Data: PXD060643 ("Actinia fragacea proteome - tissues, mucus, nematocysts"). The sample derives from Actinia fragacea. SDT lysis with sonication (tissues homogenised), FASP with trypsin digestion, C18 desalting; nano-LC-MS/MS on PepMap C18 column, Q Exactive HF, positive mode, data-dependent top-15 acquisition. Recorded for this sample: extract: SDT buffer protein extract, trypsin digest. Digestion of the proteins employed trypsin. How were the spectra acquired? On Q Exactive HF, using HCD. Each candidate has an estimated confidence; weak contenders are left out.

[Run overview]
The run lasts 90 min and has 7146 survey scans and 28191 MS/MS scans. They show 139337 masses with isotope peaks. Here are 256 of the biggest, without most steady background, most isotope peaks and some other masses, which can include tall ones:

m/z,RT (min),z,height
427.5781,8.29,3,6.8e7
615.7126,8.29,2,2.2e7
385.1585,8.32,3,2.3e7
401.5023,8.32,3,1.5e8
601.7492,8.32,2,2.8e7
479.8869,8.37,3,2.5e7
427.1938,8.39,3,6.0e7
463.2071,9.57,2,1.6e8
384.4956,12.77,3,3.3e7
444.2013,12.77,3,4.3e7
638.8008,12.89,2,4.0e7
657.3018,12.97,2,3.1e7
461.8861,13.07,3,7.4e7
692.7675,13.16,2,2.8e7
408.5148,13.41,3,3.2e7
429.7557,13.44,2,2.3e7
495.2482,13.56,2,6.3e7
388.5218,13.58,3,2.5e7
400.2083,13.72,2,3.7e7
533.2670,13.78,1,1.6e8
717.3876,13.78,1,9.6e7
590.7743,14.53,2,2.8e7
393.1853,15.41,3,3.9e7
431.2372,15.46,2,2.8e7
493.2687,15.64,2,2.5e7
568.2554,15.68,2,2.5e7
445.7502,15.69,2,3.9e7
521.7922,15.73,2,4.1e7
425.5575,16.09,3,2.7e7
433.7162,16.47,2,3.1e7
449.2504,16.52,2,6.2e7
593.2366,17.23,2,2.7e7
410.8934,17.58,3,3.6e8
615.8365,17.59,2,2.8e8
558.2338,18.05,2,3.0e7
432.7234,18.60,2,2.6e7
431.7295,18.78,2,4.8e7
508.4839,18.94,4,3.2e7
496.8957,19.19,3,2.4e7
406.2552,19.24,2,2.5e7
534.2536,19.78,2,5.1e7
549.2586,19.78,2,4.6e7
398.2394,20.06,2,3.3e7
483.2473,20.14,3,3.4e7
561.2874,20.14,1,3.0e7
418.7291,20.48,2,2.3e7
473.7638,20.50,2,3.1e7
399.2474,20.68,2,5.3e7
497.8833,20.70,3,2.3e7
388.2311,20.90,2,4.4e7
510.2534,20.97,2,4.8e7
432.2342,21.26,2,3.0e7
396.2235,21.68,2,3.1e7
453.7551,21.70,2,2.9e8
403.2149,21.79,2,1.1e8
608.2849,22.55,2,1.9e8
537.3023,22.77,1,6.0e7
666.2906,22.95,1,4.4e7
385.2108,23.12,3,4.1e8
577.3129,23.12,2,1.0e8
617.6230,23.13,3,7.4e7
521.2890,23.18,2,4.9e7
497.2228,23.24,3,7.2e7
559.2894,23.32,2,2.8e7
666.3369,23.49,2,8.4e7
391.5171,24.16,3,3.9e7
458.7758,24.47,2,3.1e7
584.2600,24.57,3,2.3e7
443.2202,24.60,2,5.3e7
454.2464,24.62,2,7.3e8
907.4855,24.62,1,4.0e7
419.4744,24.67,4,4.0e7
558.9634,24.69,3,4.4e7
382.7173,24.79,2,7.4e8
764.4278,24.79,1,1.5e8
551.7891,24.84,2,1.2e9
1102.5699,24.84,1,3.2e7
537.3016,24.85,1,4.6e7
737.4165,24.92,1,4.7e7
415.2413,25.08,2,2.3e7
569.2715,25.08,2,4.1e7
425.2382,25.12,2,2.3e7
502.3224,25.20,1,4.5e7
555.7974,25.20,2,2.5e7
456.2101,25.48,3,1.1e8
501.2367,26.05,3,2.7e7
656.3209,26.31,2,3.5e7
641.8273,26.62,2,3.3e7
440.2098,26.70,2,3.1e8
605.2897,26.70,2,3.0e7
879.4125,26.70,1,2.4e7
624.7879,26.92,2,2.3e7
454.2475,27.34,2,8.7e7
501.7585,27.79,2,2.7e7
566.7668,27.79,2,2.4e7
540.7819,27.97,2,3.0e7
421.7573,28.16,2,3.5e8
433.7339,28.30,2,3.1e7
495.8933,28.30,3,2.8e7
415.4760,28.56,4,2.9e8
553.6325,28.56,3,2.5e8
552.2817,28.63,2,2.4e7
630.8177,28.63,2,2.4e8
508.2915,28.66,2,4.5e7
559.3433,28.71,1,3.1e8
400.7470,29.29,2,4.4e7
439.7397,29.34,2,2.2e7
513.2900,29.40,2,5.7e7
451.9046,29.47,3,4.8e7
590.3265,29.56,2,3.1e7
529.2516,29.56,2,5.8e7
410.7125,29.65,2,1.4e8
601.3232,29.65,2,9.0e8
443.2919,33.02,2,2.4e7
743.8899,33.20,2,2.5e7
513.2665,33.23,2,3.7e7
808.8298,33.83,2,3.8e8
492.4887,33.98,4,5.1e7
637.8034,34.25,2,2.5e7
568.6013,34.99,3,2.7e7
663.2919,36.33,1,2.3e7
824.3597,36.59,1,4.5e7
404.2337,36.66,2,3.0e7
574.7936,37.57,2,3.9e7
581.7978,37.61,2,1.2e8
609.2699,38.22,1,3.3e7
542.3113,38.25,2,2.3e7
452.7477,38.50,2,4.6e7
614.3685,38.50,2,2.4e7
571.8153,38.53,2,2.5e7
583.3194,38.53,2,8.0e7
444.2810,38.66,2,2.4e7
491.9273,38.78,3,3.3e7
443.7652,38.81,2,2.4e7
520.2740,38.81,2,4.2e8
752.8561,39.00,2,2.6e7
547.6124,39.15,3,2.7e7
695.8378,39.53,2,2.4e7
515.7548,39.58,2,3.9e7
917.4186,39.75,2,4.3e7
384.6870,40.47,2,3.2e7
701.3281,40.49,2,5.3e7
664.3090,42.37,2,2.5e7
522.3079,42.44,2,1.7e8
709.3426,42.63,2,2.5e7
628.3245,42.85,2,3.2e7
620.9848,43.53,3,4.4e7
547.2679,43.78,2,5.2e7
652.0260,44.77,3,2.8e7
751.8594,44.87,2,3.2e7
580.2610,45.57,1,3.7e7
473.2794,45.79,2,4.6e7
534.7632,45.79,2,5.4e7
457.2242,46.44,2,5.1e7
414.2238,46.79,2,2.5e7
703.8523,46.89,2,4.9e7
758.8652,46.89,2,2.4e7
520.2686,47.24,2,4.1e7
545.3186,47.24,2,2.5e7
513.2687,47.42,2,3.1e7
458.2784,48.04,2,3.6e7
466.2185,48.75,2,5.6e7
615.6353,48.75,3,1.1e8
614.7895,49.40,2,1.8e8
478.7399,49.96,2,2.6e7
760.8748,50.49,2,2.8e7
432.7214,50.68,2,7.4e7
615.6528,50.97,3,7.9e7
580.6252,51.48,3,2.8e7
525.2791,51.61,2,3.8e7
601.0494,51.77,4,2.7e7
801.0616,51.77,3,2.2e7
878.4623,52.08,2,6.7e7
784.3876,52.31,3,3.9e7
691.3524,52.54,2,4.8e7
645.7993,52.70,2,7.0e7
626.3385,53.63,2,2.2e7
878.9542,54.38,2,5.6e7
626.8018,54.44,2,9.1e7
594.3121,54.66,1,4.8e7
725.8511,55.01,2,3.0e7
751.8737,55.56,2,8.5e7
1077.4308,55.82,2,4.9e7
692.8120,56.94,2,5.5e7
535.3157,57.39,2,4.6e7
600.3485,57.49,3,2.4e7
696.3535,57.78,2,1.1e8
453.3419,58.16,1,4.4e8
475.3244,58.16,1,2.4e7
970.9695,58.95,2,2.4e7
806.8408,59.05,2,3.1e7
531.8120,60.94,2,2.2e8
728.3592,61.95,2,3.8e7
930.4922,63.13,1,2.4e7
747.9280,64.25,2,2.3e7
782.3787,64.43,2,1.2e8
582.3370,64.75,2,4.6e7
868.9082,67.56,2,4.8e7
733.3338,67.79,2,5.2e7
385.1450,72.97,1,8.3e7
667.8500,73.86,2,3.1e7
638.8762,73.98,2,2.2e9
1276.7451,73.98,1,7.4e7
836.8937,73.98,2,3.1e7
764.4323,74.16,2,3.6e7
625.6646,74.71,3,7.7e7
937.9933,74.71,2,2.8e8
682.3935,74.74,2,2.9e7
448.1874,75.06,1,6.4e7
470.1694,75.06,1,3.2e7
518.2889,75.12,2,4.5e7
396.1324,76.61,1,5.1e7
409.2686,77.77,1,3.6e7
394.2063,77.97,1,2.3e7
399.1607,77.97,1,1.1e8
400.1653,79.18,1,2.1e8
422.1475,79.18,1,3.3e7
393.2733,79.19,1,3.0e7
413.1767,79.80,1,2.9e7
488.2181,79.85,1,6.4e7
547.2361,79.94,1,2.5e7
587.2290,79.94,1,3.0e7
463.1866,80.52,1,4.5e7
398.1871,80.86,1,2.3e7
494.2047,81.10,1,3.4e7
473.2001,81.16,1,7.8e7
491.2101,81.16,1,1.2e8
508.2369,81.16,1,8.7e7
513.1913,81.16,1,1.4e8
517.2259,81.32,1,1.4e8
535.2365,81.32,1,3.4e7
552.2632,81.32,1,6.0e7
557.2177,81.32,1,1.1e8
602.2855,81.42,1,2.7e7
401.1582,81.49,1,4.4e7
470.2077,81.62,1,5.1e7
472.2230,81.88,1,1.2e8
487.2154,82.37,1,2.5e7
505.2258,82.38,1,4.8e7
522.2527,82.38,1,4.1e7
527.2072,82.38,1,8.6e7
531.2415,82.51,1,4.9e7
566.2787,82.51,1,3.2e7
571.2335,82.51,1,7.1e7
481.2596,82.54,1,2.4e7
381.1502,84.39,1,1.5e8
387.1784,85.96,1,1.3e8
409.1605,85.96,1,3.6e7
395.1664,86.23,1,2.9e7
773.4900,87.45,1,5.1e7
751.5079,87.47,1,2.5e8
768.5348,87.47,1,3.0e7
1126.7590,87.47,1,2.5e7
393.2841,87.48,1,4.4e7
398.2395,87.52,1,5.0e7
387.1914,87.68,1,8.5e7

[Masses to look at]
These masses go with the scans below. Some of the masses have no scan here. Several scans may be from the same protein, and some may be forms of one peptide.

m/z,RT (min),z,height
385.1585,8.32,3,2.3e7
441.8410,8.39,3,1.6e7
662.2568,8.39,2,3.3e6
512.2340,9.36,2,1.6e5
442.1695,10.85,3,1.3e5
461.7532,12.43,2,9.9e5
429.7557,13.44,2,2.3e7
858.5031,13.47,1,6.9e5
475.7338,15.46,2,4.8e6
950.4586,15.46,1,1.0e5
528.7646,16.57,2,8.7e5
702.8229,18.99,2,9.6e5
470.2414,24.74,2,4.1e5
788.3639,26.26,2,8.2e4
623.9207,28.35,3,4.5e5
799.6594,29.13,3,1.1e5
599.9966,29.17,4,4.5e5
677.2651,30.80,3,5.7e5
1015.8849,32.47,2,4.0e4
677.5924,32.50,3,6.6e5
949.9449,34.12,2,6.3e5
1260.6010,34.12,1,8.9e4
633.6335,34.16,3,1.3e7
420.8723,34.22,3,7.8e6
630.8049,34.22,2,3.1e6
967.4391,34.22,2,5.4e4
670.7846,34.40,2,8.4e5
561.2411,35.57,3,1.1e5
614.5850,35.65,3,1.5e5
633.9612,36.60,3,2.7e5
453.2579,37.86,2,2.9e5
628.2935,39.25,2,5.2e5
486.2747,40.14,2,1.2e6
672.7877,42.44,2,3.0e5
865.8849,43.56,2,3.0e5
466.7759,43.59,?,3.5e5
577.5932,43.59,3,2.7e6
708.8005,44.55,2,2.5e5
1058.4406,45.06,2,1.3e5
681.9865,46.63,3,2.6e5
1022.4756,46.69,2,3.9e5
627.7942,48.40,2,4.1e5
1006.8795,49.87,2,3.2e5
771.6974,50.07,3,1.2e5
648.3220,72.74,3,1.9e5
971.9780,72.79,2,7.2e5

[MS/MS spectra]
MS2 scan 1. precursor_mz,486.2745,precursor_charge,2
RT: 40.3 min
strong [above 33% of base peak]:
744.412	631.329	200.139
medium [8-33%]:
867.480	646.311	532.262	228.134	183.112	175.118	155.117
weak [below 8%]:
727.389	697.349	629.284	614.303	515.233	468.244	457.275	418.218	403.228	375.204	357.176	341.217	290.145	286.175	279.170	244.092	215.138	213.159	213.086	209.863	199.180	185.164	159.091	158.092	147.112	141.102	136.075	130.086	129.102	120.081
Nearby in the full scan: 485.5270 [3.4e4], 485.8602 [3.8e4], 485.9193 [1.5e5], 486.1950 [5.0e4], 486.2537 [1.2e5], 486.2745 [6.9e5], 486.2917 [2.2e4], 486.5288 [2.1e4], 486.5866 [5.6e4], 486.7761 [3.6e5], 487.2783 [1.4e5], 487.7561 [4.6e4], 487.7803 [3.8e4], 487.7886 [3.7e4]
Identified fragments:
mz,ion
158.092,y1-NH3
159.091,W immonium
175.118,y1
185.164,internal IV-CO
200.139,a2
213.159,internal IV
228.134,b2
341.217,b3
418.218,y3
515.233,y4-NH3
532.262,y4
614.303,y5-NH3
631.329,y5
727.389,y6-NH3
744.412,y6
Best candidate: NIIVNGWR (99%)

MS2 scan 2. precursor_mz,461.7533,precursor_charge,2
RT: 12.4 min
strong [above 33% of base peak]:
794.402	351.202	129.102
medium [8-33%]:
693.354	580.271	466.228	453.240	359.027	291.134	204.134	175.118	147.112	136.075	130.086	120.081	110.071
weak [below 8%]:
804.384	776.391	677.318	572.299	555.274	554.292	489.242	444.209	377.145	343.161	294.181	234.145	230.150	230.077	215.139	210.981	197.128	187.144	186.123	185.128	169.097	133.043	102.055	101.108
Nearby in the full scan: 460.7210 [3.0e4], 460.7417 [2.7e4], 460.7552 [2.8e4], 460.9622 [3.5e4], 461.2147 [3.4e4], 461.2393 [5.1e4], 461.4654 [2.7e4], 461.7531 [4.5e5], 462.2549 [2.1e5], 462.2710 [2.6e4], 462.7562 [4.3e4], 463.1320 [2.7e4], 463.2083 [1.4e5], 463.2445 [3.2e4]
Identified fragments:
mz,ion
101.108,a1
120.081,F immonium
129.102,y1-H2O
130.086,y1-NH3
147.112,y1
186.123,y2-H2O
187.144,internal TI-CO
197.128,internal TI-H2O
204.134,y2
215.139,internal TI
230.077,internal ND
230.150,b2
343.161,internal IND
351.202,y3
377.145,internal NDF
444.209,internal TIND
453.240,prec-NH3 2+
466.228,y4
554.292,b5-H2O
555.274,b5-NH3
572.299,b5
580.271,y5
693.354,y6
776.391,b7
794.402,y7
Best candidate: KTINDFGK (99%)

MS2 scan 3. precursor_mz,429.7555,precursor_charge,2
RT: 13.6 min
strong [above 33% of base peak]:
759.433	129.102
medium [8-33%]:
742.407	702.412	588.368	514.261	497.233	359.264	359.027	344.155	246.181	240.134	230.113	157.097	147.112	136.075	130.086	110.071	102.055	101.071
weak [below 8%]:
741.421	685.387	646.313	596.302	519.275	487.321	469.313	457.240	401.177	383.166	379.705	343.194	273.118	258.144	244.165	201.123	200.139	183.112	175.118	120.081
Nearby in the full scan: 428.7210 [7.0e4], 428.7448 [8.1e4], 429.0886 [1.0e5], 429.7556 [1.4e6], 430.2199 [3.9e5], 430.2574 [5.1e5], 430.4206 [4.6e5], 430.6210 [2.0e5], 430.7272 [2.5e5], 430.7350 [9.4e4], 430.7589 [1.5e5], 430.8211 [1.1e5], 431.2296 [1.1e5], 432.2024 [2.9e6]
Identified fragments:
mz,ion
101.071,Q immonium
129.102,a2
130.086,y1-NH3
147.112,y1
157.097,b2
230.113,internal TQ
244.165,y4 2+
246.181,y2
273.118,internal GNT
343.194,y6-NH3 2+
344.155,internal NTQ
359.264,y3
401.177,internal GNTQ
457.240,internal NTQI
469.313,y4-H2O
487.321,y4
588.368,y5
596.302,b6-NH3
685.387,y6-NH3
702.412,y6
741.421,y7-H2O
742.407,y7-NH3
759.433,y7
Best candidate: VGNTQIVK (99%)

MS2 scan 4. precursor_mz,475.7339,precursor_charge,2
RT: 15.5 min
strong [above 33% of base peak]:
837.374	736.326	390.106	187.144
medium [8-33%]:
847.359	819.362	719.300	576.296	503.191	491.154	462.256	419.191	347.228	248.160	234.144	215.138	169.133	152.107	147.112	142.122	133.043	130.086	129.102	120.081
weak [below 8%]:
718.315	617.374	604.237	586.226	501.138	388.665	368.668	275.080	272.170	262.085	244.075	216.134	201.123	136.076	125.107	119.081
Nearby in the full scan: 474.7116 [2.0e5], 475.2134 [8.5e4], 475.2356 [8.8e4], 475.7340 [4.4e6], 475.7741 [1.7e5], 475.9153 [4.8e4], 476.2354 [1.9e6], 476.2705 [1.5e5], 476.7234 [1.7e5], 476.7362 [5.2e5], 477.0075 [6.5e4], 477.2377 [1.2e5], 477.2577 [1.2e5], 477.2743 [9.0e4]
Identified fragments:
mz,ion
129.102,y1-H2O
130.086,y1-NH3
133.043,C(cam) immonium
147.112,y1
187.144,a2
201.123,internal LS
215.138,b2
216.134,y2-H2O
234.144,y2
244.075,internal TC[+57.0215]-H2O
262.085,internal TC[+57.0215]
275.080,internal C[+57.0215]N
347.228,y3
368.668,y6 2+
390.106,internal C[+57.0215]ND
419.191,y7 2+
462.256,y4
491.154,internal TC[+57.0215]ND
503.191,internal C[+57.0215]NDL
576.296,y5
586.226,b5-H2O
604.237,b5
718.315,y6-H2O
719.300,y6-NH3
736.326,y6
819.362,y7-H2O
837.374,y7
Best candidate: LTC[+57.0215]NDLSK (99%)

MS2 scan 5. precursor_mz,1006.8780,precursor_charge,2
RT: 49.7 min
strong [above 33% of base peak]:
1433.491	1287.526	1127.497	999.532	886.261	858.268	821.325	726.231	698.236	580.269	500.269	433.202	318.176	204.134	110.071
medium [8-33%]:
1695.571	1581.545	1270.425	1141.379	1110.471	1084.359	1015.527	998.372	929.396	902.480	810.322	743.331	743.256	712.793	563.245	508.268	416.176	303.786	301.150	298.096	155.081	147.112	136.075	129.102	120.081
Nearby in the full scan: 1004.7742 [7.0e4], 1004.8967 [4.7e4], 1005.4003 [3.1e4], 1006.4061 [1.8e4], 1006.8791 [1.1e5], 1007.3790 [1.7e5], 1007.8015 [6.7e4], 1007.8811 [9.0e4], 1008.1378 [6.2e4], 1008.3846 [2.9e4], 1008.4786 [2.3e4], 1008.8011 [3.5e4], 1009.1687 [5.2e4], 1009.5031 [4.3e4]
Identified fragments: none
Best candidate: unknown

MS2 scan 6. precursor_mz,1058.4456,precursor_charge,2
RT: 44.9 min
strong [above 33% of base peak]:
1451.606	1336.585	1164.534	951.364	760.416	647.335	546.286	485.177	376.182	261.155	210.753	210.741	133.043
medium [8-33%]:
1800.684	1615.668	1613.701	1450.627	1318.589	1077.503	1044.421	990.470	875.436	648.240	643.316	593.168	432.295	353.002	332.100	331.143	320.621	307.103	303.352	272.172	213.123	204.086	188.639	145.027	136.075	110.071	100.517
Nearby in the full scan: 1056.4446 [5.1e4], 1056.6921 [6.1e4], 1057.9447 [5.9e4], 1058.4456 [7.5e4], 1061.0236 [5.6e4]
Identified fragments:
mz,ion
133.043,C(cam) immonium
136.075,Y immonium
261.155,y2
331.143,b3
332.100,internal C[+57.0215]GN
376.182,y3
485.177,b5-NH3
546.286,y5
647.335,y6
648.240,b6-NH3
760.416,y7
875.436,y8
990.470,y9
1077.503,y10
1164.534,y11
1336.585,y13
1451.606,y14
Best candidate: GLC[+57.0215]GNYDGDSSN[+0.9840]DLTGLDNK (99%)

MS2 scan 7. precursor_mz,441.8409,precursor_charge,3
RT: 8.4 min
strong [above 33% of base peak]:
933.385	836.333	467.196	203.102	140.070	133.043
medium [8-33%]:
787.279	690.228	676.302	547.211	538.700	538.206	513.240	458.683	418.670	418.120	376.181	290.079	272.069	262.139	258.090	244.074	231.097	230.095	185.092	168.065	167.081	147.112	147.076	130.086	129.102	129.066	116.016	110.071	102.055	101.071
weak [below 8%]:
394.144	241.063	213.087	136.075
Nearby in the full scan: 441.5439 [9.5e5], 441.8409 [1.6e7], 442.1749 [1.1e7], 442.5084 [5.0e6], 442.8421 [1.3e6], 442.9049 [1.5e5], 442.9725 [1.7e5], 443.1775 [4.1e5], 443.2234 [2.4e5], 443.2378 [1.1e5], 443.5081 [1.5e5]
Identified fragments:
mz,ion
102.055,E immonium
110.071,H immonium
129.102,y1-H2O
130.086,y1-NH3
133.043,C(cam) immonium
136.075,Y immonium
147.112,y1
203.102,a2
213.087,b2-H2O
230.095,internal C[+57.0215]P-CO
231.097,b2
258.090,internal C[+57.0215]P
262.139,y2
272.069,internal EC[+57.0215]-H2O
290.079,internal EC[+57.0215]
376.181,y3
418.120,internal C[+57.0215]PC[+57.0215]
418.670,y6 2+
458.683,y7-NH3 2+
467.196,y7 2+
513.240,y4
538.206,y8-H2O 2+
538.700,y8-NH3 2+
547.211,y8 2+
676.302,y5
787.279,internal PC[+57.0215]YHND
836.333,y6
933.385,y7
Best candidate: TEC[+57.0215]PC[+57.0215]YHNDK (99%)

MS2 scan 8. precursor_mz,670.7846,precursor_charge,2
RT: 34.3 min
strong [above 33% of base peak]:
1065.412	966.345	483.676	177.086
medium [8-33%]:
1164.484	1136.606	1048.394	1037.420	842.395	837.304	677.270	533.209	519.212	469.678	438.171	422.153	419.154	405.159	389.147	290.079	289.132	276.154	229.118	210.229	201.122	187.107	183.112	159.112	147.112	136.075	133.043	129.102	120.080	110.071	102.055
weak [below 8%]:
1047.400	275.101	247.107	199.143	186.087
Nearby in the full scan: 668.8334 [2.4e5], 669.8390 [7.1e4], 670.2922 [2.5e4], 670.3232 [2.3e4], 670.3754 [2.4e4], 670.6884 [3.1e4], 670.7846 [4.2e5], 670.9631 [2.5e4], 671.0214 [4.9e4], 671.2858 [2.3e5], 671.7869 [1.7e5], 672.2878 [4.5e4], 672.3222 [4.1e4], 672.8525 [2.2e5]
Identified fragments:
mz,ion
102.055,E immonium
133.043,a1
159.112,internal VS-CO
177.086,y2
187.107,internal VS
199.143,internal VV
201.122,internal EV-CO
229.118,internal EV
276.154,y3
289.132,b2
290.079,internal C[+57.0215]E
389.147,internal DC[+57.0215]L
419.154,b6 2+
483.676,b7 2+
533.209,b8 2+
677.270,b5
837.304,b6
966.345,b7
1037.420,a8
1047.400,b8-H2O
1048.394,b8-NH3
1065.412,b8
1164.484,b9
Best candidate: C[+57.0215]KDC[+57.0215]LC[+57.0215]EVVSA (99%)

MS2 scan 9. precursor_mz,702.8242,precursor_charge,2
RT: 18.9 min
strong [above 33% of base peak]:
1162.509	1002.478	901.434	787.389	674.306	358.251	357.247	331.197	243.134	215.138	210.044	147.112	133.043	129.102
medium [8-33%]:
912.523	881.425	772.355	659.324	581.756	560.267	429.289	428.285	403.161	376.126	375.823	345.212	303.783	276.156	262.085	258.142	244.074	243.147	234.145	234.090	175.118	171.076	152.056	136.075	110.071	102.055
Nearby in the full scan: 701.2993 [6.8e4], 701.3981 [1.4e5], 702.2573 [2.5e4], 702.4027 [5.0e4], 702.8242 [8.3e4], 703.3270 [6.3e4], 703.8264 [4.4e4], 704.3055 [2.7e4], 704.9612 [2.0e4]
Identified fragments:
mz,ion
102.055,E immonium
129.102,y1-H2O
133.043,C(cam) immonium
147.112,y1
215.138,a2
234.090,internal C[+57.0215]T-CO
234.145,y2
243.134,b2
244.074,internal C[+57.0215]T-H2O
262.085,internal C[+57.0215]T
331.197,y3
376.126,internal C[+57.0215]TN
403.161,b3
560.267,y5
581.756,y10 2+
674.306,y6
787.389,y7
901.434,y8
1002.478,y9
1162.509,y10
Best candidate: LEC[+57.0215]TNLNNDPSK (99%)

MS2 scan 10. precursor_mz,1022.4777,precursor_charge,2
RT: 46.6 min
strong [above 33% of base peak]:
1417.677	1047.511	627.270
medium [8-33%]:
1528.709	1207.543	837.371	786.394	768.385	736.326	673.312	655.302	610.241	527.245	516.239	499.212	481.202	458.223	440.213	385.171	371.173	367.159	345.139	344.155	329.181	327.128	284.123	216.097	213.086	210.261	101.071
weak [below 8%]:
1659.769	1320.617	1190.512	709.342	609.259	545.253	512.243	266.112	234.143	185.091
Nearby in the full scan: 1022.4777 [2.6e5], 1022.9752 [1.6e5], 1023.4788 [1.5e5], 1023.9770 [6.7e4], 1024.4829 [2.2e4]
Relative to scan 4, the neutral mass is about 1093.49 Da heavier. Recurring here: that scan's y2, y6 and y7.
Identified fragments:
mz,ion
101.071,Q immonium
185.091,a2
213.086,b2
216.097,internal TN
234.143,y2
266.112,b3-H2O
284.123,b3
344.155,internal TNQ
367.159,b4-H2O
371.173,internal PIC[+57.0215]
385.171,b4
481.202,b5-H2O
499.212,b5
512.243,internal PATNQ
609.259,b6-H2O
610.241,b6-NH3
627.270,b6
709.342,y12 2+
736.326,y6
837.371,y7
1047.511,y9
1190.512,y10-NH3
1207.543,y10
1320.617,y11
1417.677,y12
1528.709,y13-NH3
1659.769,y14
Best candidate: DPATNQPIC[+57.0215]PLTC[+57.0215]NDLSK (99%)

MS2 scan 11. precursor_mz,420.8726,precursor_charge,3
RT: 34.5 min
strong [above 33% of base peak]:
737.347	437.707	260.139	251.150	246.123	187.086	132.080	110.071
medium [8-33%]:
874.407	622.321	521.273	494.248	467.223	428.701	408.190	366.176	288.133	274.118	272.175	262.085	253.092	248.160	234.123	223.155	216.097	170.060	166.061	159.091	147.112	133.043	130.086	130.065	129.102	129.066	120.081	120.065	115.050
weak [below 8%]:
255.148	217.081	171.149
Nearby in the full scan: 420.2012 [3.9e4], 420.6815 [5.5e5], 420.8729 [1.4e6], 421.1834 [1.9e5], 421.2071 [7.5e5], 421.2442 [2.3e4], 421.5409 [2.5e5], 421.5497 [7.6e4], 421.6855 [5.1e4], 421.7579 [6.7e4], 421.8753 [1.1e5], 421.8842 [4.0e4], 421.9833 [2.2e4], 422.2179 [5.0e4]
Identified fragments:
mz,ion
110.071,H immonium
129.102,y1-H2O
130.086,y1-NH3
133.043,C(cam) immonium
147.112,y1
159.091,W immonium
217.081,internal DT
223.155,internal LH-CO
246.123,a2
248.160,y2
251.150,internal LH
253.092,internal HD
262.085,internal C[+57.0215]T
274.118,b2
366.176,internal LHD
408.190,y3
428.701,y7-H2O 2+
437.707,y7 2+
467.223,internal LHDT
494.248,y8 2+
521.273,y4
622.321,y5
737.347,y6
874.407,y7
Best candidate: SWLHDTLC[+57.0215]TK (99%)

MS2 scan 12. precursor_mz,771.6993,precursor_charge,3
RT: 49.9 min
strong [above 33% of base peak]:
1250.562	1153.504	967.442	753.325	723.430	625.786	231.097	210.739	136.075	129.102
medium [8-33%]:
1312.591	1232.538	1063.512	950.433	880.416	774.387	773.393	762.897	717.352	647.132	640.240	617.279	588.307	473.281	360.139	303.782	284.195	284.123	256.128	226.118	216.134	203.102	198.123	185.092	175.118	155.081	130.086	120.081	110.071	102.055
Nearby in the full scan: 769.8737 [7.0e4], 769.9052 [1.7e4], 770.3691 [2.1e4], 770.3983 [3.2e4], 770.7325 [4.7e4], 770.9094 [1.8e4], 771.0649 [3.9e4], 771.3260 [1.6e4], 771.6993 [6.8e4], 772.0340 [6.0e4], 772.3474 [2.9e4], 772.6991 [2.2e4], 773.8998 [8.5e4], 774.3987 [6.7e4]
Identified fragments:
mz,ion
102.055,E immonium
120.081,F immonium
136.075,Y immonium
155.081,internal PG
175.118,y1
198.123,b2-H2O
216.134,b2
226.118,internal PQ
284.123,internal PGE
473.281,y4
588.307,y5
617.279,y11-NH3 2+
625.786,y11 2+
717.352,y6
880.416,y7
950.433,b8
967.442,y8
1063.512,b9
1153.504,y10
1232.538,y11-H2O
1250.562,y11
Best candidate: SKPQTC[+57.0215]FTLPGESYEDALNR (99%)

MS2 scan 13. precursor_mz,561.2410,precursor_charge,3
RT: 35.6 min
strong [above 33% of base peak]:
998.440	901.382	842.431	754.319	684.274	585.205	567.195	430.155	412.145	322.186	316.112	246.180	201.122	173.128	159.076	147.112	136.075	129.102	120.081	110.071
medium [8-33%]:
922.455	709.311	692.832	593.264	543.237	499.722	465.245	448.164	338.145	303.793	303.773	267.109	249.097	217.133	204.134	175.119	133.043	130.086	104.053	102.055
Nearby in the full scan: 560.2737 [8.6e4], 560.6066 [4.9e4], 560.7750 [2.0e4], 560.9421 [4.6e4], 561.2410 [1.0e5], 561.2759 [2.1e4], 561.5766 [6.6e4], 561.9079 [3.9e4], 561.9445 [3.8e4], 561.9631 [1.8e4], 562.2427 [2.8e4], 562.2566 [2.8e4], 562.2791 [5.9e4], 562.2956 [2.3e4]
Identified fragments:
mz,ion
102.055,a1
110.071,H immonium
120.081,F immonium
129.102,y1-H2O
130.086,y1-NH3
133.043,C(cam) immonium
147.112,y1
159.076,internal AS
204.134,y2
249.097,b2-H2O
267.109,b2
338.145,b3
465.245,y4
499.722,y8 2+
567.195,b5-H2O
585.205,b5
684.274,b6
754.319,y6
901.382,y7
998.440,y8
Best candidate: EHASC[+57.0215]VPFC[+57.0215]ENFGK (99%)

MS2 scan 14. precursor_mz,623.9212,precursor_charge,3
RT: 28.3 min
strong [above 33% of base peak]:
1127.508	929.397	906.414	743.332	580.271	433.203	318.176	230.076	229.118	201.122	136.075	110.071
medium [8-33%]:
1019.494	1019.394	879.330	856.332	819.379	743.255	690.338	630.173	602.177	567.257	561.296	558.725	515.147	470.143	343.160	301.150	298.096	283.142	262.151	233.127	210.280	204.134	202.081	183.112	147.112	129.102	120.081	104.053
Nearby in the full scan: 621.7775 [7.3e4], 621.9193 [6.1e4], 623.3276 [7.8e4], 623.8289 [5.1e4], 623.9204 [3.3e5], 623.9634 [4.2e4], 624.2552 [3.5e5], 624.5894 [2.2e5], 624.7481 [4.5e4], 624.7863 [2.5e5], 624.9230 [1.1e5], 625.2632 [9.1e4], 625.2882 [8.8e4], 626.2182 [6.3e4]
Identified fragments:
mz,ion
110.071,H immonium
120.081,F immonium
129.102,y1-H2O
136.075,Y immonium
147.112,y1
201.122,a2
202.081,internal DN-CO
204.134,y2
229.118,b2
230.076,internal DN
298.096,internal C[+57.0215]H
301.150,y3-NH3
318.176,y3
433.203,y4
470.143,internal DGC[+57.0215]H
515.147,internal GC[+57.0215]HC[+57.0215]
580.271,y5
743.255,b6
743.332,y6
929.397,y8
Best candidate: LDGC[+57.0215]HC[+57.0215]PTGEYFDNGK (99%)

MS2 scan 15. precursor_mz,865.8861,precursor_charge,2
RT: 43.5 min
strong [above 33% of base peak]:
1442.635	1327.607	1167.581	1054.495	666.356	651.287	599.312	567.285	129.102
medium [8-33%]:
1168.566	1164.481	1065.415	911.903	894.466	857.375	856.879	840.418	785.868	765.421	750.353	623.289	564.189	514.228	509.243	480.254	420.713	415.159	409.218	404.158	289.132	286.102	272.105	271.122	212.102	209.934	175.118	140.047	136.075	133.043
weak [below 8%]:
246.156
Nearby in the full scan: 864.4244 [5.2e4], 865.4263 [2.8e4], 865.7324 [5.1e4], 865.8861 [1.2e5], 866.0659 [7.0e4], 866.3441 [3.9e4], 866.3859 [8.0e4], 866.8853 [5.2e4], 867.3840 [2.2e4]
Against scan 8, this peptide measures about 390.20 Da heavier. Shared peaks include that scan's b2, b8 and b9. Shifted by that mass: scan 8's y2 to 567.285 (y5 here), y3 to 666.356 (y6 here).
Identified fragments:
mz,ion
133.043,a1
136.075,Y immonium
175.118,y1
246.156,y2
271.122,b2-H2O
272.105,b2-NH3
289.132,b2
404.158,b3
409.218,y3
480.254,y4
564.189,b4
567.285,y5
666.356,y6
765.421,y7
785.868,y13 2+
856.879,prec-H2O 2+
857.375,prec-NH3 2+
894.466,y8
1054.495,y9
1065.415,b8
1164.481,b9
1167.581,y10
1327.607,y11
1442.635,y12
Best candidate: C[+57.0215]KDC[+57.0215]LC[+57.0215]EVVSAYAR (99%)

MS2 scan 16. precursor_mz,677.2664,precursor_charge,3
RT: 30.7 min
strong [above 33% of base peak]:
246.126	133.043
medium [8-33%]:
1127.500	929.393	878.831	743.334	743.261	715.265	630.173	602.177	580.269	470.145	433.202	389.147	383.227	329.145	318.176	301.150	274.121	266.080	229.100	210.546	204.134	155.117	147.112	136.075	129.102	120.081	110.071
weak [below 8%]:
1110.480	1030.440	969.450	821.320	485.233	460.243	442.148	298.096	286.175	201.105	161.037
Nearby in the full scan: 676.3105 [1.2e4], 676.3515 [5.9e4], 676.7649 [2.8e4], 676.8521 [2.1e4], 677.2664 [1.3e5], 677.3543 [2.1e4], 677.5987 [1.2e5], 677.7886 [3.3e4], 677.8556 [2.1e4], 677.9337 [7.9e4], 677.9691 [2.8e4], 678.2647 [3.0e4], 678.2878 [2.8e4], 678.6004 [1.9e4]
Relative to scan 14, this peptide measures about 160.04 Da heavier. The peaks in common include that scan's y1, y2, y3, y4, y5, y6 and y8. Shifted by that mass: scan 14's b2 to 389.147 (b3 here).
Identified fragments:
mz,ion
110.071,H immonium
120.081,F immonium
129.102,y1-H2O
133.043,a1
136.075,Y immonium
147.112,y1
204.134,y2
246.126,a2
274.121,b2
298.096,internal C[+57.0215]H
301.150,y3-NH3
318.176,y3
389.147,b3
433.202,y4
470.145,internal DGC[+57.0215]H
580.269,y5
715.265,a6
743.261,b6
743.334,y6
821.320,y14 2+
878.831,y15 2+
929.393,y8
1030.440,y9
1127.500,y10
Best candidate: C[+57.0215]LDGC[+57.0215]HC[+57.0215]PTGEYFDNGK (99%)

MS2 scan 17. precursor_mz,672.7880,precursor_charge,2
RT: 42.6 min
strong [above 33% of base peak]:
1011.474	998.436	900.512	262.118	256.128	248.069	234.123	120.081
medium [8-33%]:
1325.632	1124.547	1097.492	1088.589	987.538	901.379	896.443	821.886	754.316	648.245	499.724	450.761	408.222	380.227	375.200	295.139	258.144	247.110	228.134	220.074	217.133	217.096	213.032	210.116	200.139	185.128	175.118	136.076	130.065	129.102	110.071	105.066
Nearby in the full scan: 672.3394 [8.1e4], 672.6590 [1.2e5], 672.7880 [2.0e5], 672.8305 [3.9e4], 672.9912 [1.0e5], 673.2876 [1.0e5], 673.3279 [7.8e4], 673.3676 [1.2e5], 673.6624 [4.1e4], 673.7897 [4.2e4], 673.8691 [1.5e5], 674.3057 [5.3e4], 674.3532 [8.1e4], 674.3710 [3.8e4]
Compared with scan 13, this peptide measures about 337.14 Da lighter. Recurring here: that scan's y6, y7, y8 and y8 2+. Moved by the same mass: that scan's b5 to 248.069 (b2 here).
Identified fragments:
mz,ion
120.081,F immonium
129.102,y1-H2O
220.074,a2
248.069,b2
499.724,y8 2+
648.245,internal PFC[+57.0215]EN
754.316,y6
901.379,y7
998.436,y8
1097.492,y9
Best candidate: SC[+57.0215]VPFC[+57.0215]ENFGK (85%); else another sequence or form (15%)

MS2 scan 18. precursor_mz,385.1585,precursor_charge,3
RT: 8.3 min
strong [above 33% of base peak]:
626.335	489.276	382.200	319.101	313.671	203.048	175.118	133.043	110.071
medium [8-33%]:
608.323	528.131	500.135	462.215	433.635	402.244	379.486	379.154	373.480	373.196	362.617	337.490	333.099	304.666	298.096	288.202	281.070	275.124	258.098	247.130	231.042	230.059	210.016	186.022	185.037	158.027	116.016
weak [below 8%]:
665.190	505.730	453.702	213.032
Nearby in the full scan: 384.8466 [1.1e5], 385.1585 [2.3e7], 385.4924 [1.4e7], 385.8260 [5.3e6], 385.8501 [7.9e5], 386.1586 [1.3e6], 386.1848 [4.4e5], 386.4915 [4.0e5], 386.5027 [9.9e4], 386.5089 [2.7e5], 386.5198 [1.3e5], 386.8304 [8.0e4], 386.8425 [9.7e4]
Identified fragments:
mz,ion
110.071,H immonium
116.016,a1
133.043,C(cam) immonium
175.118,y1
203.048,a2
213.032,b2-H2O
231.042,b2
247.130,internal HH-CO
275.124,internal HH
288.202,y2
298.096,internal C[+57.0215]H
304.666,y5-H2O 2+
313.671,y5 2+
333.099,b5 2+
337.490,y8 3+
373.196,y6-H2O 2+
379.154,prec-H2O 3+
379.486,prec-NH3 3+
382.200,y6 2+
402.244,y3
433.635,b7 2+
453.702,y7-NH3 2+
462.215,y7 2+
489.276,y4
500.135,a4
505.730,y8 2+
528.131,b4
608.323,y5-H2O
626.335,y5
665.190,b5
Best candidate: C[+39.9949]SC[+57.0215]HHSNIR (90%)

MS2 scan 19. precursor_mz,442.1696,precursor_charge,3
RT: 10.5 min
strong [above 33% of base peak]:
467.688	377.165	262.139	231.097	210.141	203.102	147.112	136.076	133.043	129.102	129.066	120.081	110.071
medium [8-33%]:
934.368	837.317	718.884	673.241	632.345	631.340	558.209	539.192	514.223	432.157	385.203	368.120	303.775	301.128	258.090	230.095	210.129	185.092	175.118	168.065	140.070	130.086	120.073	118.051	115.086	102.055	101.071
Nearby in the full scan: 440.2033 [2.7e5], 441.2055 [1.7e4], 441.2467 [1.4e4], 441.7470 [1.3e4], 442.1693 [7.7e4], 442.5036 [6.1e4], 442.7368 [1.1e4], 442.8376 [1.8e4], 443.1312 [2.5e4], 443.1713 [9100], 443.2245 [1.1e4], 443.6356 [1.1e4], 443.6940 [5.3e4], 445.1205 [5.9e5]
Relative to scan 7, the neutral mass is about 0.99 Da heavier. Shared peaks include scan 7's b2, y1 and y2. Shifted by that mass, divided by the ion's charge: that scan's y3 to 377.165, y4 to 514.223, y6 to 837.317, y7 to 934.368, y7 2+ to 467.688.
Identified fragments:
mz,ion
102.055,E immonium
110.071,H immonium
129.102,y1-H2O
130.086,y1-NH3
133.043,C(cam) immonium
136.076,Y immonium
147.112,y1
203.102,a2
230.095,internal C[+57.0215]P-CO
231.097,b2
258.090,internal C[+57.0215]P
262.139,y2
301.128,internal YH
368.120,internal HN[+0.9840]D
377.165,y3
467.688,y7 2+
514.223,y4
539.192,y8-NH3 2+
558.209,internal PC[+57.0215]YH
673.241,internal PC[+57.0215]YHN[+0.9840]
837.317,y6
934.368,y7
Best candidate: TEC[+57.0215]PC[+57.0215]YHN[+0.9840]DK (99%)

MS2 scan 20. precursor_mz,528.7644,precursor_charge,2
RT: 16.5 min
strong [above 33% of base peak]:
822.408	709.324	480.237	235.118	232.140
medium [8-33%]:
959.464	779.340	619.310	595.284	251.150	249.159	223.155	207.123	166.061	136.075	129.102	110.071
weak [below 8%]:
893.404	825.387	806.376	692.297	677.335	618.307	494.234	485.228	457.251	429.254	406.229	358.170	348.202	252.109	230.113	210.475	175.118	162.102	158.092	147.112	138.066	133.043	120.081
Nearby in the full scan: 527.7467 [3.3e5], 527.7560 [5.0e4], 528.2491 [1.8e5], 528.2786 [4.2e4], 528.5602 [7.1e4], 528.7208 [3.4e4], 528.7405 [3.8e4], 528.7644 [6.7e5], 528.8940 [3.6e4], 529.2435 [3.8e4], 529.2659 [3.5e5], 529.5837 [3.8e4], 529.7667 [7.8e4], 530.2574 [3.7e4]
Identified fragments:
mz,ion
110.071,H immonium
120.081,F immonium
158.092,y1-NH3
175.118,y1
207.123,a2
223.155,internal HI-CO
232.140,y2
235.118,b2
251.150,internal HI
348.202,b3
480.237,y8 2+
494.234,y4
595.284,y5
692.297,y6-NH3
709.324,y6
822.408,y7
825.387,b7
959.464,y8
Best candidate: PHINTFDGR (99%)

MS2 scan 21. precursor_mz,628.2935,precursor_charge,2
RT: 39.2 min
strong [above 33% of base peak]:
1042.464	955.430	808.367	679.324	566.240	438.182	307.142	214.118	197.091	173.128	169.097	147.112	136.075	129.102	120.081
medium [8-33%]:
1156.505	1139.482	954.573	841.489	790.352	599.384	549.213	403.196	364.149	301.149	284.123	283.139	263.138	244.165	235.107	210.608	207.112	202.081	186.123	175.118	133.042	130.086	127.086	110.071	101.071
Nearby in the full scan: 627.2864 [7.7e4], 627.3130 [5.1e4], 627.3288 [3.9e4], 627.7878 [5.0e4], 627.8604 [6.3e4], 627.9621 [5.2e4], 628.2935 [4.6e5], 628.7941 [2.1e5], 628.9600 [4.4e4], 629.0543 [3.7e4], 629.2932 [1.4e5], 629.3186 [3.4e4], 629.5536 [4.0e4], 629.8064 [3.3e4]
Identified fragments:
mz,ion
101.071,Q immonium
120.081,F immonium
129.102,y1-H2O
130.086,y1-NH3
133.042,C(cam) immonium
147.112,y1
186.123,a2
197.091,b2-NH3
202.081,internal NS
207.112,internal SF-CO
214.118,b2
235.107,internal SF
283.139,b3-H2O
284.123,b3-NH3
301.149,b3
307.142,y2
364.149,internal SFE
438.182,y3
549.213,y4-NH3
566.240,y4
679.324,y5
790.352,y6-H2O
808.367,y6
955.430,y7
1042.464,y8
1139.482,y9-NH3
1156.505,y9
Best candidate: VNSFELQMC[+57.0215]K (99%)

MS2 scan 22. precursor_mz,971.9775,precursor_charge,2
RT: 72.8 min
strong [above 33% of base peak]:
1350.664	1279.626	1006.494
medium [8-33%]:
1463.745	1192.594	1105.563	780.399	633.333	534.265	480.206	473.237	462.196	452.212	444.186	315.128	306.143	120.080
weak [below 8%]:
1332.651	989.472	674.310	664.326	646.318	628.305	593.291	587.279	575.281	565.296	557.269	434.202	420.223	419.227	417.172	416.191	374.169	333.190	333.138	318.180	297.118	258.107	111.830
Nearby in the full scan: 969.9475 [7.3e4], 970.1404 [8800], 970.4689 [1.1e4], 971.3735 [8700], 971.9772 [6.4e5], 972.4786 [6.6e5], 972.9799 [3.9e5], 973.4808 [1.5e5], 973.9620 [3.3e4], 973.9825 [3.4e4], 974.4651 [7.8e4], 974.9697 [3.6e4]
Identified fragments:
mz,ion
120.080,F immonium
258.107,b3-H2O
306.143,internal TGF
315.128,b4-H2O
318.180,internal GFI
333.138,b4
333.190,y2
374.169,internal PEF
419.227,internal TGFI
420.223,y3
452.212,a5
462.196,b5-H2O
473.237,internal VPEF
480.206,b5
534.265,y4
565.296,a6
575.281,b6-H2O
587.279,internal PEFVN
593.291,b6
633.333,y5
646.318,b7-H2O
664.326,b7
674.310,internal PEFVNS
780.399,y6
989.472,y8-NH3
1006.494,y8
1105.563,y9
1192.594,y10
1279.626,y11
1332.651,y12-H2O
1350.664,y12
1463.745,y13
Best candidate: SSTGFIASSVPEFVNSWK (99%)

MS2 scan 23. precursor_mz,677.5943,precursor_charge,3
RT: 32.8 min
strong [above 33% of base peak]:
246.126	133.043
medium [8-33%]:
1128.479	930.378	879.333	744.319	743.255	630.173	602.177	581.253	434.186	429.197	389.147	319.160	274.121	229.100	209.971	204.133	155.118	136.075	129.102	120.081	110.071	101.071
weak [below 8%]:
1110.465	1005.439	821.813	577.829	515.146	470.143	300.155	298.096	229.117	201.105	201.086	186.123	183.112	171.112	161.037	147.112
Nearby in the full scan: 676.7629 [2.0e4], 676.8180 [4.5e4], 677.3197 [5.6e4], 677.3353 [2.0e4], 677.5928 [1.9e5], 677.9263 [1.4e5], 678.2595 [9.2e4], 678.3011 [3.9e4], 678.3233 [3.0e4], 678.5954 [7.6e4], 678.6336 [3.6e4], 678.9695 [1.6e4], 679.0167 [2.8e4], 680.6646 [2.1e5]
Relative to scan 16, the neutral mass is about 0.98 Da heavier. The peaks in common include that scan's b2, b3, b6, y1 and y2. Shifted by that mass: scan 16's y3 to 319.160, y4 to 434.186, y5 to 581.253, y6 to 744.319, y8 to 930.378.
Identified fragments:
mz,ion
110.071,H immonium
120.081,F immonium
129.102,y1-H2O
133.043,a1
136.075,Y immonium
147.112,y1
186.123,y2-H2O
204.133,y2
229.117,internal LD
246.126,a2
274.121,b2
298.096,internal C[+57.0215]H
319.160,y3
389.147,b3
434.186,y4
470.143,internal DGC[+57.0215]H
515.146,internal GC[+57.0215]HC[+57.0215]
581.253,y5
743.255,b6
744.319,y6
821.813,y14 2+
879.333,y15 2+
930.378,y8
1110.465,y10-H2O
1128.479,y10
Best candidate: C[+57.0215]LDGC[+57.0215]HC[+57.0215]PTGEYFDN[+0.9840]GK (99%)

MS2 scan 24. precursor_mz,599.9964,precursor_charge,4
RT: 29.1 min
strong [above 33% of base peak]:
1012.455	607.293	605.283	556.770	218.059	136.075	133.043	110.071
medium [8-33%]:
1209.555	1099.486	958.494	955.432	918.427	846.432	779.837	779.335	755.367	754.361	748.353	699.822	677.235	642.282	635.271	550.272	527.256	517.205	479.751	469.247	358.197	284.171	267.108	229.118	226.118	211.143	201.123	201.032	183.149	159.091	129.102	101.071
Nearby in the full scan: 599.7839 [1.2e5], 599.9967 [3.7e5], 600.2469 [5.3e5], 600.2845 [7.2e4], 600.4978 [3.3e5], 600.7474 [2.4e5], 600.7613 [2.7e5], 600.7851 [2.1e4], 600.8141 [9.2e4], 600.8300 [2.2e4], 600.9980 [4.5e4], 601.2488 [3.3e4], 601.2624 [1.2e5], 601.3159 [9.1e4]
Identified fragments:
mz,ion
110.071,H immonium
129.102,y1-H2O
133.043,C(cam) immonium
136.075,Y immonium
201.123,internal VE-CO
218.059,b2
229.118,internal VE
267.108,internal EH
284.171,y2
517.205,b5
527.256,y4
605.283,y10 2+
642.282,y5
677.235,b6
755.367,y6
779.335,y13 2+
779.837,y13 2+ iso1
918.427,y7
1209.555,y10
Best candidate: GC[+57.0215]VEAC[+57.0215]YC[+57.0215]STPGHYLN[+0.9840]NEHK (95%)

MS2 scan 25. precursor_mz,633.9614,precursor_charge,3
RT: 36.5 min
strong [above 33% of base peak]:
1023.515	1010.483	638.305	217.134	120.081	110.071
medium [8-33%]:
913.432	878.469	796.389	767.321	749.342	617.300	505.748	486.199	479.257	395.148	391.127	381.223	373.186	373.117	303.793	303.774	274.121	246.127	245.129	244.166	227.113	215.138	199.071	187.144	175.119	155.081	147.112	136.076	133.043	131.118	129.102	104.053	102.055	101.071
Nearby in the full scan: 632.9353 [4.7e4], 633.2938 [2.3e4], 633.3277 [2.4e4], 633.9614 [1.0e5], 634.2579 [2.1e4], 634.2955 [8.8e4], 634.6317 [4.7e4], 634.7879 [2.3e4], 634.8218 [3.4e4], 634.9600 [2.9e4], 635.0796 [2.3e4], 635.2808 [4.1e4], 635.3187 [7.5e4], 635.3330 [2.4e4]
Identified fragments:
mz,ion
101.071,Q immonium
102.055,E immonium
110.071,H immonium
120.081,F immonium
129.102,y1-H2O
133.043,C(cam) immonium
147.112,y1
187.144,internal TI-CO
215.138,internal TI
217.134,internal PF-CO
244.166,y2
245.129,internal PF
246.127,a2
274.121,b2
373.117,internal C[+57.0215]ET-H2O
373.186,internal PFQ
381.223,y3
391.127,internal C[+57.0215]ET
395.148,internal PC[+57.0215]H
486.199,b4-H2O
505.748,y8 2+
617.300,b5
638.305,y5
749.342,y6-NH3
913.432,y7
1010.483,y8
Best candidate: IC[+57.0215]ETIN[+0.9840]SAPFQPC[+57.0215]HPK (90%)

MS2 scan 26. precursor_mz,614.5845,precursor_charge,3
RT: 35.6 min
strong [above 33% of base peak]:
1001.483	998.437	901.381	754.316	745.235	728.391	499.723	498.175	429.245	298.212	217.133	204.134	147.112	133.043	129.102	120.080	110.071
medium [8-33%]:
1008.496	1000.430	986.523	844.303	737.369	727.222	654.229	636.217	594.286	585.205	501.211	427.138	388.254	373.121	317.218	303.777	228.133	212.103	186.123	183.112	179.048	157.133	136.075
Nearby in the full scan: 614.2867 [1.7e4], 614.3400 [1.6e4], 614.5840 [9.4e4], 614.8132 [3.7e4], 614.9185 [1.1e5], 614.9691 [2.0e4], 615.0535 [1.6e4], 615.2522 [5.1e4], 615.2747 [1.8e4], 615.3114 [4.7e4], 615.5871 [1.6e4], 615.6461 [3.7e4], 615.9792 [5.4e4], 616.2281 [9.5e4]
Against scan 13, this peptide measures about 160.03 Da heavier. The peaks in common include scan 13's y1, y2, y6, y7, y8 and y8 2+. Moved by the same mass: that scan's b2 to 427.138 (b3 here), b3 to 498.175 (b4 here), b5 to 745.235 (b6 here), b6 to 844.303 (b7 here).
Identified fragments:
mz,ion
110.071,H immonium
120.080,F immonium
129.102,y1-H2O
133.043,a1
147.112,y1
186.123,y2-H2O
204.134,y2
373.121,b6 2+
427.138,b3
498.175,b4
499.723,y8 2+
585.205,b5
594.286,y5
727.222,b6-H2O
745.235,b6
754.316,y6
844.303,b7
901.381,y7
998.437,y8
Best candidate: C[+57.0215]EHASC[+57.0215]VPFC[+57.0215]ENFGK (99%)

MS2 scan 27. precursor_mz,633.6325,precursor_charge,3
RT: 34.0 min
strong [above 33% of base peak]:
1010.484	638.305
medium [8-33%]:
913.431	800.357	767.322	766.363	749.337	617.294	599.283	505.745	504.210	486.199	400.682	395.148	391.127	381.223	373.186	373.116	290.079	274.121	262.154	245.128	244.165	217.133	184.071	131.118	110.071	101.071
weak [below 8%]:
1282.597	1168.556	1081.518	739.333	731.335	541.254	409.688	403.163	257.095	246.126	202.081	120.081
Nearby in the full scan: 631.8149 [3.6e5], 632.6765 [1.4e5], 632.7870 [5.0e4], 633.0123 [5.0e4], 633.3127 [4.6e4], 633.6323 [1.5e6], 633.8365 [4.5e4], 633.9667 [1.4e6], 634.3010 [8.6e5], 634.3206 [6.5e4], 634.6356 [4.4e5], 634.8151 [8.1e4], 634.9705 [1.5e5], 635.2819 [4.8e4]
Against scan 25, the neutral mass is about 0.99 Da lighter. Recurring here: that scan's b2, b5, y2, y3, y5, y7, y8 and y8 2+.
Identified fragments:
mz,ion
101.071,Q immonium
110.071,H immonium
120.081,F immonium
184.071,internal NS-H2O
202.081,internal NS
217.133,internal PF-CO
244.165,y2
245.128,internal PF
246.126,a2
274.121,b2
290.079,internal C[+57.0215]E
373.116,internal C[+57.0215]ET-H2O
373.186,internal PFQ
381.223,y3
391.127,internal C[+57.0215]ET
395.148,internal PC[+57.0215]H
403.163,b3
486.199,b4-H2O
504.210,b4
505.745,y8 2+
541.254,y4
599.283,b5-H2O
617.294,b5
638.305,y5
731.335,b6
749.337,y6-NH3
766.363,y6
767.322,internal PFQPC[+57.0215]H
800.357,b7-H2O
913.431,y7
1010.484,y8
1081.518,y9
1168.556,y10
1282.597,y11
Best candidate: IC[+57.0215]ETINSAPFQPC[+57.0215]HPK (99%)

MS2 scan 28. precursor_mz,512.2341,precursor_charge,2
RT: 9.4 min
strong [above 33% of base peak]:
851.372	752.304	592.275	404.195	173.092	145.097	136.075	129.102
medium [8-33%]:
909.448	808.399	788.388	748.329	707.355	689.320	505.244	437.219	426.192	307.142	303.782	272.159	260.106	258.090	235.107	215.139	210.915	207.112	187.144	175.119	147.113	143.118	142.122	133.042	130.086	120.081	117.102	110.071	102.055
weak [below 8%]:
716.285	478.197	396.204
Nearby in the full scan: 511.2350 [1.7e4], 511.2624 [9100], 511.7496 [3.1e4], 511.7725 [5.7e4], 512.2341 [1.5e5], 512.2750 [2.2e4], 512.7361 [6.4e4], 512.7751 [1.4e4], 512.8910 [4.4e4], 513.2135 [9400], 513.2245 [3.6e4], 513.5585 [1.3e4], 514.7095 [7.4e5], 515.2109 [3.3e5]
Identified fragments:
mz,ion
129.102,y1-H2O
130.086,y1-NH3
133.042,C(cam) immonium
145.097,a2
147.113,y1
173.092,b2
258.090,internal PC[+57.0215]
260.106,internal VC[+57.0215]
272.159,b3
307.142,y2
404.195,y3
426.192,y7 2+
505.244,y4
592.275,y5
752.304,y6
851.372,y7
Best candidate: TAVC[+57.0215]STPC[+57.0215]K (99%)

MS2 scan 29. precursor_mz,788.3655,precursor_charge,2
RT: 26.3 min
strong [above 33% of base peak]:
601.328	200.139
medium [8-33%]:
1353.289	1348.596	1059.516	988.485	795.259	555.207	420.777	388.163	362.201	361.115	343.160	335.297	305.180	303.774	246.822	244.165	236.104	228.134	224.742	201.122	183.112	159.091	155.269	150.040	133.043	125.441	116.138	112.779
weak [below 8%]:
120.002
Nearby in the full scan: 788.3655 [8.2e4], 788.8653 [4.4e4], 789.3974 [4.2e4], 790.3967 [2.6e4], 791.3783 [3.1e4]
Identified fragments:
mz,ion
133.043,C(cam) immonium
200.139,a2
228.134,b2
305.180,y3
361.115,internal C[+57.0215]EA
388.163,b3
601.328,y6
988.485,y9
1059.516,y10
1348.596,y12
Best candidate: NIC[+57.0215]EANC[+57.0215]IPAQTGK (90%)

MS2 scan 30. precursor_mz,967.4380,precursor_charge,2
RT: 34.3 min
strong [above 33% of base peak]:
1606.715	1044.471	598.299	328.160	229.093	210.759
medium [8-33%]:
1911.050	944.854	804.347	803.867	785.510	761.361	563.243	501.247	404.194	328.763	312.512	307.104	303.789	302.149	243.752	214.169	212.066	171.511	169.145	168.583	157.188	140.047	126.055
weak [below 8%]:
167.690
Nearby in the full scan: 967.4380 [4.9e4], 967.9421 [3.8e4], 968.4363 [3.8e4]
Identified fragments:
mz,ion
212.066,b2-NH3
229.093,b2
328.160,b3
404.194,y3
501.247,y4
563.243,internal PSTYN
598.299,y5
761.361,y6
803.867,y14 2+
1044.471,b10
1606.715,y14
Best candidate: NNVPSTYNPGEYPPPC[+57.0215]K (90%)

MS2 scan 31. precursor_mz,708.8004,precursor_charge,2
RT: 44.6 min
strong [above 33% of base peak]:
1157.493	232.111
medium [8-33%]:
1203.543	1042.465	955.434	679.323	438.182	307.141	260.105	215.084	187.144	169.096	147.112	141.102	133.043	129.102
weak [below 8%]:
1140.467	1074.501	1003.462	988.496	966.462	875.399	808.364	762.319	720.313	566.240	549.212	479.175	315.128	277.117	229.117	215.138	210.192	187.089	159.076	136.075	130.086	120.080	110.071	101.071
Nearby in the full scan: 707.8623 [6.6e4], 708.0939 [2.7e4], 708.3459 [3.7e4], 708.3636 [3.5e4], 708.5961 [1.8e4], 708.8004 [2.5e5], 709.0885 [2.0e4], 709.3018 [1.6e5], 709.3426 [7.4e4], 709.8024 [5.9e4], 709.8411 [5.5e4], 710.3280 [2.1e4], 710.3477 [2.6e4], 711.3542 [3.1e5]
Compared with scan 21, this peptide measures about 161.01 Da heavier. The peaks in common include that scan's y1, y2, y3, y4, y5, y6, y7 and y8.
Identified fragments:
mz,ion
101.071,Q immonium
120.080,F immonium
129.102,y1-H2O
130.086,y1-NH3
133.043,a1
147.112,y1
232.111,a2
260.105,b2
277.117,internal FE
307.141,y2
438.182,y3
479.175,internal N[+0.9840]SFE
549.212,y4-NH3
566.240,y4
679.323,y5
808.364,y6
955.434,y7
1042.465,y8
1140.467,y9-NH3
1157.493,y9
Best candidate: C[+57.0215]VN[+0.9840]SFELQMC[+57.0215]K (99%)

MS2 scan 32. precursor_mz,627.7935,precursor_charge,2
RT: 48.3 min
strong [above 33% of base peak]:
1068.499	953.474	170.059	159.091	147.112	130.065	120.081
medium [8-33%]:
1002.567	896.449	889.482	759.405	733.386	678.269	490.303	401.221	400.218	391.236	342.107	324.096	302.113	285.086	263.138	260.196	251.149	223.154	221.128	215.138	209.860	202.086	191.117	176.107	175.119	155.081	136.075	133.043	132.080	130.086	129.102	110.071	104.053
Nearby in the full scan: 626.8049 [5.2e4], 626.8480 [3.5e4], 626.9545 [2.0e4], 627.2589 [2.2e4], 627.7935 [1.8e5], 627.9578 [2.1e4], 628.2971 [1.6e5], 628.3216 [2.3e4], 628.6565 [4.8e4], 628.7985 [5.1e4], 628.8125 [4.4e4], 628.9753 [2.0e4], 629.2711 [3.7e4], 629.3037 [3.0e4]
Identified fragments:
mz,ion
104.053,M immonium
129.102,y1-H2O
130.086,y1-NH3
136.075,Y immonium
147.112,y1
159.091,W immonium
260.196,y2
302.113,b2
391.236,y3
490.303,y4
733.386,y6
896.449,y7
953.474,y8
1068.499,y9
Best candidate: WDGYENVMIK (99%)

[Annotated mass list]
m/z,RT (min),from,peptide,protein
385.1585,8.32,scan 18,C[+39.9949]SC[+57.0215]HHSNIR,Mucin-5AC-like (A0A6P8HLS4)
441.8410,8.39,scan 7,TEC[+57.0215]PC[+57.0215]YHNDK,Mucin-5AC-like (A0A6P8HLS4)
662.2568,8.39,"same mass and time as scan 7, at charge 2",TEC[+57.0215]PC[+57.0215]YHNDK,Mucin-5AC-like (A0A6P8HLS4)
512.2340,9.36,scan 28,TAVC[+57.0215]STPC[+57.0215]K,Mucin-5AC-like (A0A6P8HLS4)
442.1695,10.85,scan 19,TEC[+57.0215]PC[+57.0215]YHN[+0.9840]DK,Mucin-5AC-like (A0A6P8HLS4)
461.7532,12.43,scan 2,KTINDFGK,Mucin-5AC-like (A0A6P8HLS4)
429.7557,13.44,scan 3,VGNTQIVK,Mucin-5AC-like (A0A6P8HLS4)
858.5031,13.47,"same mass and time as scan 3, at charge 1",VGNTQIVK,Mucin-5AC-like (A0A6P8HLS4)
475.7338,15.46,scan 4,LTC[+57.0215]NDLSK,Mucin-5AC-like (A0A6P8HLS4)
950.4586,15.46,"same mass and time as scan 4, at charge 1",LTC[+57.0215]NDLSK,Mucin-5AC-like (A0A6P8HLS4)
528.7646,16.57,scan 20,PHINTFDGR,Mucin-5AC-like (A0A6P8HLS4)
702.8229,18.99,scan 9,LEC[+57.0215]TNLNNDPSK,Mucin-5AC-like (A0A6P8HLS4)
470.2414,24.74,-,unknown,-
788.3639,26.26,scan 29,NIC[+57.0215]EANC[+57.0215]IPAQTGK,Mucin-5AC-like (A0A6P8HLS4)
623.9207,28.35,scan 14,LDGC[+57.0215]HC[+57.0215]PTGEYFDNGK,Mucin-5AC-like (A0A6P8HLS4)
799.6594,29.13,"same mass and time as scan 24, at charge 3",GC[+57.0215]VEAC[+57.0215]YC[+57.0215]STPGHYLN[+0.9840]NEHK,Mucin-5AC-like (A0A6P8HLS4)
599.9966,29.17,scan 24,GC[+57.0215]VEAC[+57.0215]YC[+57.0215]STPGHYLN[+0.9840]NEHK,Mucin-5AC-like (A0A6P8HLS4)
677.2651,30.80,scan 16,C[+57.0215]LDGC[+57.0215]HC[+57.0215]PTGEYFDNGK,Mucin-5AC-like (A0A6P8HLS4)
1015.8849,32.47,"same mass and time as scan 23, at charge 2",C[+57.0215]LDGC[+57.0215]HC[+57.0215]PTGEYFDN[+0.9840]GK,Mucin-5AC-like (A0A6P8HLS4)
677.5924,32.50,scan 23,C[+57.0215]LDGC[+57.0215]HC[+57.0215]PTGEYFDN[+0.9840]GK,Mucin-5AC-like (A0A6P8HLS4)
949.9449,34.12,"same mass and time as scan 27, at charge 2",IC[+57.0215]ETINSAPFQPC[+57.0215]HPK,Mucin-5AC-like (A0A6P8HLS4)
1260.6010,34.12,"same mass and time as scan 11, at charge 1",SWLHDTLC[+57.0215]TK,Mucin-5AC-like (A0A6P8HLS4)
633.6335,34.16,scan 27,IC[+57.0215]ETINSAPFQPC[+57.0215]HPK,Mucin-5AC-like (A0A6P8HLS4)
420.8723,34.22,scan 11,SWLHDTLC[+57.0215]TK,Mucin-5AC-like (A0A6P8HLS4)
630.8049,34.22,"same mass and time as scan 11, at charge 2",SWLHDTLC[+57.0215]TK,Mucin-5AC-like (A0A6P8HLS4)
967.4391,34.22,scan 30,NNVPSTYNPGEYPPPC[+57.0215]K,Mucin-5AC-like (A0A6P8HLS4)
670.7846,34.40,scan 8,C[+57.0215]KDC[+57.0215]LC[+57.0215]EVVSA,Mucin-5AC-like (A0A6P8HLS4)
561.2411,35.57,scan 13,EHASC[+57.0215]VPFC[+57.0215]ENFGK,Mucin-5AC-like (A0A6P8HLS4)
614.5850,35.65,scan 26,C[+57.0215]EHASC[+57.0215]VPFC[+57.0215]ENFGK,Mucin-5AC-like (A0A6P8HLS4)
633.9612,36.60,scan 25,IC[+57.0215]ETIN[+0.9840]SAPFQPC[+57.0215]HPK,Mucin-5AC-like (A0A6P8HLS4)
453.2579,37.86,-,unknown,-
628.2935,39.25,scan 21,VNSFELQMC[+57.0215]K,Mucin-5AC-like (A0A6P8HLS4)
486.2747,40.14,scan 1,NIIVNGWR,Mucin-5AC-like (A0A6P8HLS4)
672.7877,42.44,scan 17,SC[+57.0215]VPFC[+57.0215]ENFGK,Mucin-5AC-like (A0A6P8HLS4)
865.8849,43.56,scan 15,C[+57.0215]KDC[+57.0215]LC[+57.0215]EVVSAYAR,Mucin-5AC-like (A0A6P8HLS4)
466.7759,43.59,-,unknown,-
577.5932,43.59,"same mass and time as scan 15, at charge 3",C[+57.0215]KDC[+57.0215]LC[+57.0215]EVVSAYAR,Mucin-5AC-like (A0A6P8HLS4)
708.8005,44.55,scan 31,C[+57.0215]VN[+0.9840]SFELQMC[+57.0215]K,Mucin-5AC-like (A0A6P8HLS4)
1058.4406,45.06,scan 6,GLC[+57.0215]GNYDGDSSN[+0.9840]DLTGLDNK,Mucin-5AC-like (A0A6P8HLS4)
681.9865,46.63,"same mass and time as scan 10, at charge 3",DPATNQPIC[+57.0215]PLTC[+57.0215]NDLSK,Mucin-5AC-like (A0A6P8HLS4)
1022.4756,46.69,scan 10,DPATNQPIC[+57.0215]PLTC[+57.0215]NDLSK,Mucin-5AC-like (A0A6P8HLS4)
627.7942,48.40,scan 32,WDGYENVMIK,Mucin-5AC-like (A0A6P8HLS4)
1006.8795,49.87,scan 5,unknown,-
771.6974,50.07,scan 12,SKPQTC[+57.0215]FTLPGESYEDALNR,Mucin-5AC-like (A0A6P8HLS4)
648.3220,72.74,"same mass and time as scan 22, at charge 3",SSTGFIASSVPEFVNSWK,Mucin-5AC-like (A0A6P8HLS4)
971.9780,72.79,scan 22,SSTGFIASSVPEFVNSWK,Mucin-5AC-like (A0A6P8HLS4)

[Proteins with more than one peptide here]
- Scans 1, 2, 3, 4, 6, 7, 8, 9, 10, 11, 12, 13, 14, 15, 16, 17, 18, 19, 20, 21, 22, 23, 24, 25, 26, 27, 28, 29, 30, 31 and 32: 28 peptides of Mucin-5AC-like (LOC116293413, A0A6P8HLS4, Actinia tenebrosa). These scans cover residues 283-291, 315-329, 450-463, 615-622, 658-667, 685-704, 709-726, 729-748, 752-767, 839-850, 855-871, 878-886, 924-932, 1160-1173, 1179-1186, 1210-1227, 1236-1255, 1260-1269, 1434-1444, 1469-1485 and 1558-1575 of its 1848 residues.